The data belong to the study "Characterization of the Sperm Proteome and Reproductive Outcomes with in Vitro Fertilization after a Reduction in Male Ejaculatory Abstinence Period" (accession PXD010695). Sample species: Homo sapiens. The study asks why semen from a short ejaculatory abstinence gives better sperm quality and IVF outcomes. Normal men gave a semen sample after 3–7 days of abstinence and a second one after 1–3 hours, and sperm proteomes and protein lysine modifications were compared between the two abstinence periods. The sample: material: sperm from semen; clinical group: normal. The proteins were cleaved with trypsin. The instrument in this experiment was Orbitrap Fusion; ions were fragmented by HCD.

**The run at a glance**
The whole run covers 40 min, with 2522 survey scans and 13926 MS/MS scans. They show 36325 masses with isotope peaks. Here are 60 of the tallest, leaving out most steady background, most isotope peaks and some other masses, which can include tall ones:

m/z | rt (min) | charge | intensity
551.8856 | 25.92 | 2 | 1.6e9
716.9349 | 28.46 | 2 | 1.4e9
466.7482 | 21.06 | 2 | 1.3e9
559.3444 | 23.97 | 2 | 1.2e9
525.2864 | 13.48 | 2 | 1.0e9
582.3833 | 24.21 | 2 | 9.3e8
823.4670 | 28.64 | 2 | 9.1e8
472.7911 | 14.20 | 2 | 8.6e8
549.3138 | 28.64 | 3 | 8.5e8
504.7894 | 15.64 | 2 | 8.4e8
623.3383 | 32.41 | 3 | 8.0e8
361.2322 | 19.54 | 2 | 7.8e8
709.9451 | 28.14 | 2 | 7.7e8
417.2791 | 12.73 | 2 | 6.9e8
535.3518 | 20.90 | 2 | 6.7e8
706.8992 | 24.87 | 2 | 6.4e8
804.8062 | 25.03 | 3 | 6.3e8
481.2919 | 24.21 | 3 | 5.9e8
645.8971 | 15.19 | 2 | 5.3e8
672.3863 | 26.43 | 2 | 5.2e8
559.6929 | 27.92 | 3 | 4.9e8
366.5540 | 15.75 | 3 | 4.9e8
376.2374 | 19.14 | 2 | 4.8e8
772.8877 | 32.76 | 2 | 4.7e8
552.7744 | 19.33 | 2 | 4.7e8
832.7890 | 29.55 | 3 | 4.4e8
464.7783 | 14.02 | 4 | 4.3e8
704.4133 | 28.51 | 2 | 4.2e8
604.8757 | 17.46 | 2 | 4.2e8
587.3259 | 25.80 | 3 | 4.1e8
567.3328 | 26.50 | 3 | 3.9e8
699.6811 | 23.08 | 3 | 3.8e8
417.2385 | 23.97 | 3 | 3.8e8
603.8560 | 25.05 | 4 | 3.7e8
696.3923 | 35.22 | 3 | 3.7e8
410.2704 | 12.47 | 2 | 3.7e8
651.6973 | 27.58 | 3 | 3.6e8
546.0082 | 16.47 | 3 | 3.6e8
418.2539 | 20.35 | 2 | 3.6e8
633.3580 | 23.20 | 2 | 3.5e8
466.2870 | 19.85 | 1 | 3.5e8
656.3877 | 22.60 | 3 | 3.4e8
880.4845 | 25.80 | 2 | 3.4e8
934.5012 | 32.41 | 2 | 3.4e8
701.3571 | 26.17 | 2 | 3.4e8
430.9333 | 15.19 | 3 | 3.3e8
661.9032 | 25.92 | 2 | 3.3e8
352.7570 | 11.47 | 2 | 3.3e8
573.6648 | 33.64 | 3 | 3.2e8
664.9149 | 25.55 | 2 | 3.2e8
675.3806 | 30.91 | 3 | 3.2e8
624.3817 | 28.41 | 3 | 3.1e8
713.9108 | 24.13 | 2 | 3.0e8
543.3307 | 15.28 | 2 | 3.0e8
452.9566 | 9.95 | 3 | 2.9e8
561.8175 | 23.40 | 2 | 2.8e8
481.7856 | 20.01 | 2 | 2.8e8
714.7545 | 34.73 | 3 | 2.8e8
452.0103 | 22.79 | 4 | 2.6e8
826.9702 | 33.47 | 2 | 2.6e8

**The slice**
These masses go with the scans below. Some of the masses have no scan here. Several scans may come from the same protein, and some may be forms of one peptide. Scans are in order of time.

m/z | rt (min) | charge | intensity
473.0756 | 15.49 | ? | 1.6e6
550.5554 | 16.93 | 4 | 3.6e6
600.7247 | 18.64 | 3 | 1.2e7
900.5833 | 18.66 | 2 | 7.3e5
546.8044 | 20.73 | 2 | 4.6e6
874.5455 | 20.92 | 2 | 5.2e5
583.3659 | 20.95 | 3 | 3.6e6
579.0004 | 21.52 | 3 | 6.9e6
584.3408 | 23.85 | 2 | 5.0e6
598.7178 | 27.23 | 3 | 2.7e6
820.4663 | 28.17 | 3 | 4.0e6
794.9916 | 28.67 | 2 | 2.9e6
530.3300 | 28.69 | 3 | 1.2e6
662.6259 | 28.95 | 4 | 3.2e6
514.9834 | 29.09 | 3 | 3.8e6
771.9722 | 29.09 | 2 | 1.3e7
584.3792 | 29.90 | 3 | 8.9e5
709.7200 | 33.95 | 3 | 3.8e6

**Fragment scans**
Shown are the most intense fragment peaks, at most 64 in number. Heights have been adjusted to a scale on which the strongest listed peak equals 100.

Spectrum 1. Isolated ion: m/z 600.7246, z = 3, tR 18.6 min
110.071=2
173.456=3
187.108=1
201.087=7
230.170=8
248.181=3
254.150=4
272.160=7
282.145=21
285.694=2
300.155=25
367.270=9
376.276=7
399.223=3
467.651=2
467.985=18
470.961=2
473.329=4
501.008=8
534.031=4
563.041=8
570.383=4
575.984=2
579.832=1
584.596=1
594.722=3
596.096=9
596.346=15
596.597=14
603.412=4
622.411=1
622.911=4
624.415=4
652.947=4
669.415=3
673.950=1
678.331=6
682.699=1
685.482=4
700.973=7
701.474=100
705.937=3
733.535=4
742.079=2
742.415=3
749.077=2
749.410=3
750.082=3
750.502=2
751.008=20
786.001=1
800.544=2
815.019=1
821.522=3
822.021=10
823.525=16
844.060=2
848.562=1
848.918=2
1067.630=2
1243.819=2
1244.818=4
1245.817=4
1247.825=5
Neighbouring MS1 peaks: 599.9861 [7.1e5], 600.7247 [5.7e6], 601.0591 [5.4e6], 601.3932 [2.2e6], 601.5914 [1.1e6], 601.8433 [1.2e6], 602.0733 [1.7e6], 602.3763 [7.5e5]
Marked peaks: [(376.28, "y1 +K[+229.1629]"), (733.54, "y2 +K[+229.1629]"), (367.27, "y2^2"), (848.56, "y3 +D"), (603.41, "y4^2 +K[+229.1629]"), (652.95, "y5^2 +V"), (701.47, "y6^2 +P"), (751.01, "y7^2 +V"), (501.01, "y7^3"), (800.54, "y8^2 +V"), (534.03, "y8^3"), (844.06, "y9^2 +S"), (563.04, "y9^3"), (201.09, "b2 +[+42.0106]-AS"), (300.16, "b3 +V"), (399.22, "b4 +V"), (1067.63, "b8"), (282.15, "b3-18"), (272.16, "a3"), (594.72, "parent-18^3"), (187.11, "int SV"), (669.42, "int PVK[+229.1629]D"), (230.17, "cleaved tag")]
ID: [+42.0106]-ASVVPVK[+229.1629]DK[+229.1629]K[+229.1629], 99%

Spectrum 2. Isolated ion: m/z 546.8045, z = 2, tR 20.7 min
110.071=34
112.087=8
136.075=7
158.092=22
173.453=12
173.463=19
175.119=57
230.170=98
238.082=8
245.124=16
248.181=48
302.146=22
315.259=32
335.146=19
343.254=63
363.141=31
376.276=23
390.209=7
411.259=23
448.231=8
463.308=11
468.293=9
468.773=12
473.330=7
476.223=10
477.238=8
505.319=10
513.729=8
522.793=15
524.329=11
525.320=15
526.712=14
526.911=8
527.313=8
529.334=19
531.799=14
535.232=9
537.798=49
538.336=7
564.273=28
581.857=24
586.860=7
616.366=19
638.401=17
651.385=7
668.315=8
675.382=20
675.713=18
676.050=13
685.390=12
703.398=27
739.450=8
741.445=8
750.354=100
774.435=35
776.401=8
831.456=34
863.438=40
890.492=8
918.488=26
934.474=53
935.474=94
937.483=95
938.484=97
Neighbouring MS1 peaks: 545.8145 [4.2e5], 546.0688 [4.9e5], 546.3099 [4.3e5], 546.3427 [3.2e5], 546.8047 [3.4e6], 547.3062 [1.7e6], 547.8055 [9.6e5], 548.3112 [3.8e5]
Marked peaks: [(175.12, "y1 +R"), (390.21, "y4 +AGS"), (477.24, "y5 +S"), (564.27, "y6 +S"), (750.35, "y7 +W"), (343.25, "b1 +[+229.1629]-L"), (529.33, "b2 +W"), (616.37, "b3 +S"), (703.40, "b4 +S"), (774.44, "b5 +A"), (831.46, "b6 +G"), (918.49, "b7 +S"), (158.09, "y1-17"), (245.12, "y2-17"), (302.15, "y3-17"), (685.39, "b4-18"), (315.26, "a1"), (890.49, "a7"), (537.80, "parent-18^2"), (112.09, "imm R-17"), (230.17, "cleaved tag")]
ID: [+229.1629]-LWSSAGSR, 99%

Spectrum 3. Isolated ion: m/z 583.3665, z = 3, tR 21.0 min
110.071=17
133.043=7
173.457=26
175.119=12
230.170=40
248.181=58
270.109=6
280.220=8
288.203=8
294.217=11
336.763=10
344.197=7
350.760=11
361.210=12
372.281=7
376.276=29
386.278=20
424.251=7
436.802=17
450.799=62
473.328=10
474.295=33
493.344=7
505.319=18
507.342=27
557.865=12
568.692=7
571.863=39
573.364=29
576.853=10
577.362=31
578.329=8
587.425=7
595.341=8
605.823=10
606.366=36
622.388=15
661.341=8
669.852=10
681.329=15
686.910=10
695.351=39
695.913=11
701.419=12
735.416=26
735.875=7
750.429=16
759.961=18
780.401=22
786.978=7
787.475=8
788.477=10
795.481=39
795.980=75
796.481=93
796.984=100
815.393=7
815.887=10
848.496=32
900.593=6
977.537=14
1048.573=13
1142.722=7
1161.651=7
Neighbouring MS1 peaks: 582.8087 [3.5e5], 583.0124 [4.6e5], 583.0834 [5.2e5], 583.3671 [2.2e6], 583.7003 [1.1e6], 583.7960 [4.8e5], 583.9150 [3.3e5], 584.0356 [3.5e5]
Marked peaks: [(376.28, "y1 +K[+229.1629]"), (505.32, "y2 +E"), (606.37, "y3 +T"), (735.42, "y4 +E"), (848.50, "y5 +L"), (977.54, "y6 +E"), (1048.57, "y7 +A"), (1161.65, "y8 +I"), (587.43, "b1 +[+229.1629]-K[+229.1629]"), (294.22, "b1^2"), (350.76, "b2^2 +I"), (386.28, "b3^2 +A"), (900.59, "b4 +E"), (450.80, "b4^2"), (507.34, "b5^2 +L"), (1142.72, "b6 +E"), (571.86, "b6^2"), (622.39, "b7^2 +T"), (686.91, "b8^2 +E"), (577.36, "parent-18^3"), (230.17, "cleaved tag")]
ID: [+229.1629]-K[+229.1629]IAELETEK[+229.1629], 99%

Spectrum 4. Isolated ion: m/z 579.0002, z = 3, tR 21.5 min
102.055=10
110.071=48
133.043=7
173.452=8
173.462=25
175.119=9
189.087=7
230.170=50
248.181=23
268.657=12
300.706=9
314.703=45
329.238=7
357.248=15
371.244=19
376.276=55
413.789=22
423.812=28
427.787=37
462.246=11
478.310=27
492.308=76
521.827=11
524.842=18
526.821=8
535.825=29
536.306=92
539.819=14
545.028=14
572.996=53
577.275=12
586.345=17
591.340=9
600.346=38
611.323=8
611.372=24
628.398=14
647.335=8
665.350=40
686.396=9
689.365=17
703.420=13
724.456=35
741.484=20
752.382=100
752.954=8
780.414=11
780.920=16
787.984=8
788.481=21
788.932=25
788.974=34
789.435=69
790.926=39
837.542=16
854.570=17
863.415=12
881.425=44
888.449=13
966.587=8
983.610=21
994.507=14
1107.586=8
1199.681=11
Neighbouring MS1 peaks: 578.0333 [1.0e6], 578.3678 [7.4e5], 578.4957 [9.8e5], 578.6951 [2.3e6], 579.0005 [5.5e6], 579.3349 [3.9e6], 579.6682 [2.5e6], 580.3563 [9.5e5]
Marked peaks: [(376.28, "y1 +K[+229.1629]"), (536.31, "y2 +C[+57.0215]"), (268.66, "y2^2"), (665.35, "y3 +E"), (752.38, "y4 +S"), (881.43, "y5 +E"), (994.51, "y6 +L"), (1107.59, "y7 +I"), (628.40, "b3 +[+229.1629]-RIE"), (314.70, "b3^2"), (741.48, "b4 +I"), (371.24, "b4^2"), (854.57, "b5 +L"), (427.79, "b5^2"), (983.61, "b6 +E"), (492.31, "b6^2"), (535.83, "b7^2 +S"), (1199.68, "b8 +E"), (600.35, "b8^2"), (647.34, "y3-18"), (863.42, "y5-18"), (611.37, "b3-17"), (724.46, "b4-17"), (837.54, "b5-17"), (966.59, "b6-17"), (526.82, "b7-18^2"), (591.34, "b8-18^2"), (573.00, "parent-18^3"), (102.06, "imm E"), (133.04, "imm C(cam)"), (230.17, "cleaved tag")]
ID: [+229.1629]-RIEILESEC[+57.0215]K[+229.1629], 99%

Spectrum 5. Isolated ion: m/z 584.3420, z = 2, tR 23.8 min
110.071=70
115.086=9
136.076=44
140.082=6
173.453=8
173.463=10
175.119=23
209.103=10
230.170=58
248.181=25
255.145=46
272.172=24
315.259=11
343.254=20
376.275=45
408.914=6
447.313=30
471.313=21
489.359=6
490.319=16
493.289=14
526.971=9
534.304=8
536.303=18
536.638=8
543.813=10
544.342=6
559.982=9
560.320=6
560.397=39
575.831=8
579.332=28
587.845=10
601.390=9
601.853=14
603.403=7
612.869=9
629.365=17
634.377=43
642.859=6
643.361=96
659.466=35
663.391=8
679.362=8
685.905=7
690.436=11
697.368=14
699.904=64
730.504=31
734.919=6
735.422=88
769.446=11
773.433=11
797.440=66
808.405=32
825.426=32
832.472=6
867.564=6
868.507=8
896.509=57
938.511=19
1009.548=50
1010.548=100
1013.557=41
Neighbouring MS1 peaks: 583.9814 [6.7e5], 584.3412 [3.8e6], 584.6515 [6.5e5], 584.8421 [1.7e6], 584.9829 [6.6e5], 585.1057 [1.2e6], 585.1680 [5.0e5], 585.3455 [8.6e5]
Marked peaks: [(175.12, "y1 +R"), (272.17, "y2 +P"), (534.30, "y4 +YV"), (697.37, "y5 +Y"), (825.43, "y6 +Q"), (343.25, "b1 +[+229.1629]-L"), (471.31, "b2 +Q"), (634.38, "b3 +Y"), (797.44, "b4 +Y"), (896.51, "b5 +V"), (255.15, "y2-17"), (808.41, "y6-17"), (315.26, "a1"), (769.45, "a4"), (575.83, "parent-17^2"), (136.08, "imm Y"), (230.17, "cleaved tag")]
ID: [+229.1629]-LQYYVPR, 99%
Probable second peptide in the scan: [+229.1629]-K[+229.1629]GPEDTAQLAHAVLAK[+229.1629]/4 at m/z 584.85, with y1 376.28, y2 447.31, y3 560.40, y4 659.47, y5 730.50, y6 867.56

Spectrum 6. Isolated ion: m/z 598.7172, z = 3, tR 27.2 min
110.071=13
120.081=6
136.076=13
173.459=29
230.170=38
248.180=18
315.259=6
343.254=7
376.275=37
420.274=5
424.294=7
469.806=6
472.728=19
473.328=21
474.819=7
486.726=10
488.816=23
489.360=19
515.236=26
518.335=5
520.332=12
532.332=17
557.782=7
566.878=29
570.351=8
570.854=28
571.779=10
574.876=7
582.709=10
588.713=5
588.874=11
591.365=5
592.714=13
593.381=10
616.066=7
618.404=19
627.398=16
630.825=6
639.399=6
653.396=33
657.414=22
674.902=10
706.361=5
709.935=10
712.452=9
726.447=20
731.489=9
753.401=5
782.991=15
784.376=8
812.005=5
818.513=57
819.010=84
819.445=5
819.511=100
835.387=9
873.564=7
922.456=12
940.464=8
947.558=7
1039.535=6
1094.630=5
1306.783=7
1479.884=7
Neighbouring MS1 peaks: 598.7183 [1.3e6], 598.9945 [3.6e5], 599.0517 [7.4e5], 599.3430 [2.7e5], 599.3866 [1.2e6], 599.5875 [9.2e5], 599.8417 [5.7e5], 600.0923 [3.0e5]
Marked peaks: [(376.28, "y1 +K[+229.1629]"), (489.36, "y2 +I"), (618.40, "y3 +E"), (731.49, "y4 +L"), (818.51, "y5 +S"), (947.56, "y6 +E"), (1094.63, "y7 +F"), (726.45, "y8^2 +K[+229.1629]"), (343.25, "b1 +[+229.1629]-I"), (424.29, "b3^2 +K[+229.1629]F"), (488.82, "b4^2 +E"), (532.33, "b5^2 +S"), (588.87, "b6^2 +L"), (653.40, "b7^2 +E"), (709.94, "b8^2 +I"), (315.26, "a1"), (592.71, "parent-18^3"), (120.08, "imm F"), (230.17, "cleaved tag")]
ID: [+229.1629]-IK[+229.1629]FESLEIK[+229.1629], 99%

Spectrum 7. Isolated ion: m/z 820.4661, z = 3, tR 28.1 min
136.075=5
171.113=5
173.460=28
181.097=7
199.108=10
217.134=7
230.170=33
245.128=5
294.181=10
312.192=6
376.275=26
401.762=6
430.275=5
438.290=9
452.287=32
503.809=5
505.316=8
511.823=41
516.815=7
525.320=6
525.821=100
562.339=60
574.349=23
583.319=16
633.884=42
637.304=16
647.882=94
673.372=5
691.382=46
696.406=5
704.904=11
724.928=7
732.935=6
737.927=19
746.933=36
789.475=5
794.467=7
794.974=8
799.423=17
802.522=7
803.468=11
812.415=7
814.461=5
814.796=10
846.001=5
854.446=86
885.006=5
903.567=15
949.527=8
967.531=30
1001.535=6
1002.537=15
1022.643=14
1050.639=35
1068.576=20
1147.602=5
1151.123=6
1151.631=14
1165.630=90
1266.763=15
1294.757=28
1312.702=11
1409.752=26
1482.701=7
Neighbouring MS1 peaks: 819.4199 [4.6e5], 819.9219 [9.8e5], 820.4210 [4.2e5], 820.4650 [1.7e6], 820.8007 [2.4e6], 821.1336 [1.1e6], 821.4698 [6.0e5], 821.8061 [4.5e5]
Marked peaks: [(376.28, "y1 +K[+229.1629]"), (505.32, "y2 +E"), (562.34, "y3 +G"), (691.38, "y4 +E"), (854.45, "y5 +Y"), (967.53, "y6 +I"), (1068.58, "y7 +T"), (1165.63, "y8 +P"), (583.32, "y8^2"), (1312.70, "y9 +F"), (1409.75, "y10 +P"), (802.52, "b3 +[+229.1629]-SK[+229.1629]Q"), (401.76, "b3^2"), (903.57, "b4 +T"), (452.29, "b4^2"), (1050.64, "b5 +F"), (525.82, "b5^2"), (574.35, "b6^2 +P"), (1294.76, "b7 +F"), (647.88, "b7^2"), (696.41, "b8^2 +P"), (746.93, "b9^2 +T"), (803.47, "b10^2 +I"), (885.01, "b11^2 +Y"), (949.53, "b12^2 +E"), (673.37, "y4-18"), (516.82, "b5-18^2"), (737.93, "b9-18^2"), (794.47, "b10-18^2"), (1022.64, "a5"), (1266.76, "a7"), (814.46, "parent-18^3"), (814.80, "parent-17^3"), (171.11, "int PT-28"), (181.10, "int PT-18"), (199.11, "int PT"), (217.13, "int FP-28"), (245.13, "int FP"), (294.18, "int PTI-18"), (312.19, "int PTI"), (136.08, "imm Y"), (230.17, "cleaved tag"), (794.97, "b10-18^2 iso1")]
ID: [+229.1629]-SK[+229.1629]QTFPFPTIYEGEK[+229.1629], 99%

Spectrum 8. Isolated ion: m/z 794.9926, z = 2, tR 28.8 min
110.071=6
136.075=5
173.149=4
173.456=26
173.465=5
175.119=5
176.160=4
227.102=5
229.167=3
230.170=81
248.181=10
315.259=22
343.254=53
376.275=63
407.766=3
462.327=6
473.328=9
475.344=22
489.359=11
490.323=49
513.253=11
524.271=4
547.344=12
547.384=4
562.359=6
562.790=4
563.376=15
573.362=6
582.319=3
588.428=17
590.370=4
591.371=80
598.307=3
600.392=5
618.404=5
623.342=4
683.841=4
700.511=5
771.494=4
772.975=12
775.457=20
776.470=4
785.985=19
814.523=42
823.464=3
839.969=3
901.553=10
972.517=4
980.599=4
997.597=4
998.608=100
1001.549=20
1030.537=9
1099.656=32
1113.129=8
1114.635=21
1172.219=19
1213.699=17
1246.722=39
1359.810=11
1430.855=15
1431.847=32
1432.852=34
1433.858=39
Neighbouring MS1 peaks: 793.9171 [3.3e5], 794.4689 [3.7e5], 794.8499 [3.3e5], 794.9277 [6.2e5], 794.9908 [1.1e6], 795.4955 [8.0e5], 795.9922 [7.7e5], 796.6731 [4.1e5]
Marked peaks: [(376.28, "y1 +K[+229.1629]"), (475.34, "y2 +V"), (588.43, "y3 +I"), (814.52, "y5 +PE"), (407.77, "y5^2"), (901.55, "y6 +S"), (998.61, "y7 +P"), (1099.66, "y8 +T"), (1246.72, "y9 +F"), (343.25, "b1 +[+229.1629]-L"), (490.32, "b2 +F"), (591.37, "b3 +T"), (775.46, "b5 +PS"), (1001.55, "b7 +PE"), (1114.64, "b8 +I"), (1213.70, "b9 +V"), (980.60, "y7-18"), (573.36, "b3-18"), (315.26, "a1"), (462.33, "a2"), (563.38, "a3"), (785.99, "parent-18^2"), (227.10, "int PE"), (524.27, "int PSPEI"), (623.34, "int PSPEIV"), (230.17, "cleaved tag")]
ID: [+229.1629]-LFTPSPEIVK[+229.1629], 99%

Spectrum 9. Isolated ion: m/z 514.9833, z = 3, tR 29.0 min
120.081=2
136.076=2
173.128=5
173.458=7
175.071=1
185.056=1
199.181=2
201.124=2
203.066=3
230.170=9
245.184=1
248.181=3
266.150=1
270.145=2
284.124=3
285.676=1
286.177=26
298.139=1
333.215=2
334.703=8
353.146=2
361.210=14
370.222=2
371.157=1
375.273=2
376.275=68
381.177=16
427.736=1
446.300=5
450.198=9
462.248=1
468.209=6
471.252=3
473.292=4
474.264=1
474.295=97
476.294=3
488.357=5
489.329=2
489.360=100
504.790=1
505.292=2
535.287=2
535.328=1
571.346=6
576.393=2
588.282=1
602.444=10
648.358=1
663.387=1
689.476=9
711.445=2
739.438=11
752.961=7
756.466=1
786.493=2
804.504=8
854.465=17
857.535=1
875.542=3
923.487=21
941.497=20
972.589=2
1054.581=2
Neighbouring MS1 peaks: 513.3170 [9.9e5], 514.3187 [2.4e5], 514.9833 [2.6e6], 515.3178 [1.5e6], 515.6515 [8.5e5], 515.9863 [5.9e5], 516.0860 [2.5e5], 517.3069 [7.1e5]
Marked peaks: [(376.28, "y1 +K[+229.1629]"), (489.36, "y2 +L"), (245.18, "y2^2"), (602.44, "y3 +L"), (689.48, "y4 +S"), (804.50, "y5 +D"), (875.54, "y6 +A"), (972.59, "y7 +P"), (535.33, "y8^2 +P"), (361.21, "b1 +[+229.1629]-M"), (474.30, "b2 +I"), (571.35, "b3 +P"), (739.44, "b5 +PA"), (854.47, "b6 +D"), (941.50, "b7 +S"), (1054.58, "b8 +L"), (786.49, "y5-18"), (857.54, "y6-18"), (923.49, "b7-18"), (333.22, "a1"), (446.30, "a2"), (711.45, "a5"), (173.13, "int SL-28"), (175.07, "int DS-28"), (185.06, "int DS-18"), (201.12, "int SL"), (203.07, "int DS"), (266.15, "int PPA"), (284.12, "int PAD"), (371.16, "int PADS"), (381.18, "int PPAD"), (468.21, "int PPADS"), (230.17, "cleaved tag")]
ID: [+229.1629]-MIPPADSLLK[+229.1629], 99%

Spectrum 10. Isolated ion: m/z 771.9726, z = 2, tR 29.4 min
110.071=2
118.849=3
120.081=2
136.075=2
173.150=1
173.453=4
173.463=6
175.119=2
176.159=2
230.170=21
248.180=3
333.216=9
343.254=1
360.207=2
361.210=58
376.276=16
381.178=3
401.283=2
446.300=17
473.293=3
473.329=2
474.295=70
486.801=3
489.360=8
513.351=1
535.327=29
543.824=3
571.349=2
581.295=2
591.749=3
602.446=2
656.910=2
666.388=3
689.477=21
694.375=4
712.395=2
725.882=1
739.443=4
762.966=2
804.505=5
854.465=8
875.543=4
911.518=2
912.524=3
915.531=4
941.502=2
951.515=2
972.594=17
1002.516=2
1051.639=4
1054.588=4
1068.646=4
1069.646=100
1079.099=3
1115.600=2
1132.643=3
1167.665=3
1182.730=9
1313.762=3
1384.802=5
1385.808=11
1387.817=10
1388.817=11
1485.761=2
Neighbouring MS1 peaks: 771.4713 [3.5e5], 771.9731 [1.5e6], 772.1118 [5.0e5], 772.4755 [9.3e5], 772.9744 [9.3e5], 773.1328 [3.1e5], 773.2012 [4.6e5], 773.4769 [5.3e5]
Same neutral mass as scan 9, at another charge and at about the same time. Recurring here: that scan's y1, y2, y3, y4, y5, y6, y7 and y8^2.
Marked peaks: [(376.28, "y1 +K[+229.1629]"), (489.36, "y2 +L"), (602.45, "y3 +L"), (689.48, "y4 +S"), (804.51, "y5 +D"), (875.54, "y6 +A"), (972.59, "y7 +P"), (486.80, "y7^2"), (1069.65, "y8 +P"), (535.33, "y8^2"), (1182.73, "y9 +I"), (361.21, "b1 +[+229.1629]-M"), (474.30, "b2 +I"), (571.35, "b3 +P"), (739.44, "b5 +PA"), (854.47, "b6 +D"), (941.50, "b7 +S"), (1054.59, "b8 +L"), (1167.67, "b9 +L"), (1051.64, "y8-18"), (333.22, "a1"), (446.30, "a2"), (762.97, "parent-18^2"), (381.18, "int PPAD"), (581.30, "int PPADSL"), (230.17, "cleaved tag")]
ID: [+229.1629]-MIPPADSLLK[+229.1629], 99%

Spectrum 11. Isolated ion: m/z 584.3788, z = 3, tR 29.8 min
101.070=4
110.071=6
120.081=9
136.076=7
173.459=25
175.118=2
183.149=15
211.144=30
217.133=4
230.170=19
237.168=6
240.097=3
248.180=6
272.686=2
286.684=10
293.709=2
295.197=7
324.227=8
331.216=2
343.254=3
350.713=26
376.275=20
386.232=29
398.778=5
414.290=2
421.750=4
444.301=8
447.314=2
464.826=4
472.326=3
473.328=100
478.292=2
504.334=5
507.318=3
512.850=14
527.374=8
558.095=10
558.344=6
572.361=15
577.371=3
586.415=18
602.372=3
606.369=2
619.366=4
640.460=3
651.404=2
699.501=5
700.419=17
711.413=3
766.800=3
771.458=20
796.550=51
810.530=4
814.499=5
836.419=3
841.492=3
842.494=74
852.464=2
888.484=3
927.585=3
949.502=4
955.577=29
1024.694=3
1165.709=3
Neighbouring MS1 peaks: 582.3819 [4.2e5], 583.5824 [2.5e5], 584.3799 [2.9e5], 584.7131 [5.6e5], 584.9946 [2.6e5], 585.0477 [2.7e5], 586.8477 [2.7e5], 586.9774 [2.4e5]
Marked peaks: [(376.28, "y1 +K[+229.1629]"), (473.33, "y2 +P"), (237.17, "y2^2"), (586.42, "y3 +L"), (293.71, "y3^2"), (699.50, "y4 +L"), (796.55, "y5 +P"), (398.78, "y5^2"), (331.22, "b1 +[+229.1629]-T"), (444.30, "b2 +L"), (572.36, "b3 +Q"), (700.42, "b4 +Q"), (771.46, "b5 +A"), (842.49, "b6 +A"), (955.58, "b7 +I"), (1165.71, "b9 +PL"), (814.50, "a6"), (927.59, "a7"), (183.15, "int IP-28"), (211.14, "int IP"), (324.23, "int IPL"), (101.07, "imm Q"), (230.17, "cleaved tag")]
ID: [+229.1629]-TLQQAAIPLLPK[+229.1629], 99%

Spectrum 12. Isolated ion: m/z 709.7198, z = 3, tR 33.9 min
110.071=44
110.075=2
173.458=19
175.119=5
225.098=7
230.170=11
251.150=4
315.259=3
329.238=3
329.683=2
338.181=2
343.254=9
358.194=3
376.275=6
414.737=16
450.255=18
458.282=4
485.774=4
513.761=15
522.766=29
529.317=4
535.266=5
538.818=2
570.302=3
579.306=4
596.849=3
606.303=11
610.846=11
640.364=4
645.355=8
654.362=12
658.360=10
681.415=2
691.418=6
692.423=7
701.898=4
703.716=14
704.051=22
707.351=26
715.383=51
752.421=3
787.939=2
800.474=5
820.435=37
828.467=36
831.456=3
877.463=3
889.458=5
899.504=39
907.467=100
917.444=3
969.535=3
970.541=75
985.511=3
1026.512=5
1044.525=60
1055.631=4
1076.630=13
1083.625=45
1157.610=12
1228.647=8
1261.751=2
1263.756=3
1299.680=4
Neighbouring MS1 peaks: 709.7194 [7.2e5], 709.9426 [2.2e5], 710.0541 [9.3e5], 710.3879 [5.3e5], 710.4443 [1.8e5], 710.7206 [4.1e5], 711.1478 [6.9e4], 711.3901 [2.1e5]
Marked peaks: [(175.12, "y1 +R"), (535.27, "y4 +C[+57.0215]LS"), (606.30, "y5 +A"), (707.35, "y6 +T"), (820.44, "y7 +L"), (907.47, "y8 +S"), (1044.53, "y9 +H"), (522.77, "y9^2"), (1157.61, "y10 +L"), (579.31, "y10^2"), (1228.65, "y11 +A"), (1299.68, "y12 +A"), (329.24, "b1 +[+229.1629]-V"), (458.28, "b2 +E"), (529.32, "b3 +A"), (658.36, "b4 +E"), (715.38, "b5 +G"), (828.47, "b6 +L"), (899.50, "b7 +A"), (970.54, "b8 +A"), (1083.63, "b9 +L"), (610.85, "b10^2 +H"), (654.36, "b11^2 +S"), (889.46, "y8-18"), (1026.51, "y9-18"), (513.76, "y9-18^2"), (570.30, "y10-18^2"), (645.36, "b11-18^2"), (701.90, "b12-18^2"), (752.42, "b13-18^2"), (787.94, "b14-18^2"), (800.47, "a6"), (1055.63, "a9"), (703.72, "parent-18^3"), (704.05, "parent-17^3"), (225.10, "int HS"), (251.15, "int LH"), (338.18, "int LHS"), (110.07, "imm H"), (230.17, "cleaved tag")]
ID: [+229.1629]-VEAEGLAALHSLTAC[+57.0215]LSR, 99%

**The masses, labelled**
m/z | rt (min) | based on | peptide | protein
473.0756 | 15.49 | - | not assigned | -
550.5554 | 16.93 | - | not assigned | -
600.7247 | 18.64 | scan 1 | [+42.0106]-ASVVPVK[+229.1629]DK[+229.1629]K[+229.1629] | ATP5MF
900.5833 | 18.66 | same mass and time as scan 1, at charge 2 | [+42.0106]-ASVVPVK[+229.1629]DK[+229.1629]K[+229.1629] | ATP5MF
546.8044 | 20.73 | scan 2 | [+229.1629]-LWSSAGSR | PNPT1
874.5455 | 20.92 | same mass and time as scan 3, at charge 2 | [+229.1629]-K[+229.1629]IAELETEK[+229.1629] | DNALI1
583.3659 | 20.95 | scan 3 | [+229.1629]-K[+229.1629]IAELETEK[+229.1629] | DNALI1
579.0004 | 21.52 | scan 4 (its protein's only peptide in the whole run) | [+229.1629]-RIEILESEC[+57.0215]K[+229.1629] | HOOK1 (rests on one peptide)
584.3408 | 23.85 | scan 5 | [+229.1629]-LQYYVPR | USP9X (or a close relative)
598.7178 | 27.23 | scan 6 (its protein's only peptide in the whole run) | [+229.1629]-IK[+229.1629]FESLEIK[+229.1629] | OFD1 (rests on one peptide)
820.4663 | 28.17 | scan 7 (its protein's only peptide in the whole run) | [+229.1629]-SK[+229.1629]QTFPFPTIYEGEK[+229.1629] | C2orf88 (rests on one peptide)
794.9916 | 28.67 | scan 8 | [+229.1629]-LFTPSPEIVK[+229.1629] | PNPT1
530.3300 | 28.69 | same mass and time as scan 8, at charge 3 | [+229.1629]-LFTPSPEIVK[+229.1629] | PNPT1
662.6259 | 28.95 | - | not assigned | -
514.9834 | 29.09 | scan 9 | [+229.1629]-MIPPADSLLK[+229.1629] | DNALI1
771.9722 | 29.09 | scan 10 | [+229.1629]-MIPPADSLLK[+229.1629] | DNALI1
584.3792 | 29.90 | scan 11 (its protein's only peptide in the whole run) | [+229.1629]-TLQQAAIPLLPK[+229.1629] | PRSS12 (rests on one peptide)
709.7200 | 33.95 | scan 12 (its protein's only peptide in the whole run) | [+229.1629]-VEAEGLAALHSLTAC[+57.0215]LSR | MMS19 (rests on one peptide)

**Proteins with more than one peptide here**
- Scans 2 and 8: 2 peptides of Polyribonucleotide nucleotidyltransferase 1, mitochondrial (PNPT1, Q8TCS8). These scans cover residues 38-45 and 276-285 of its 783 residues.
- Scans 3, 9 and 10: 2 peptides of Axonemal dynein light intermediate polypeptide 1 (DNALI1, O14645). These scans cover residues 1-10 and 192-200 of its 258 residues.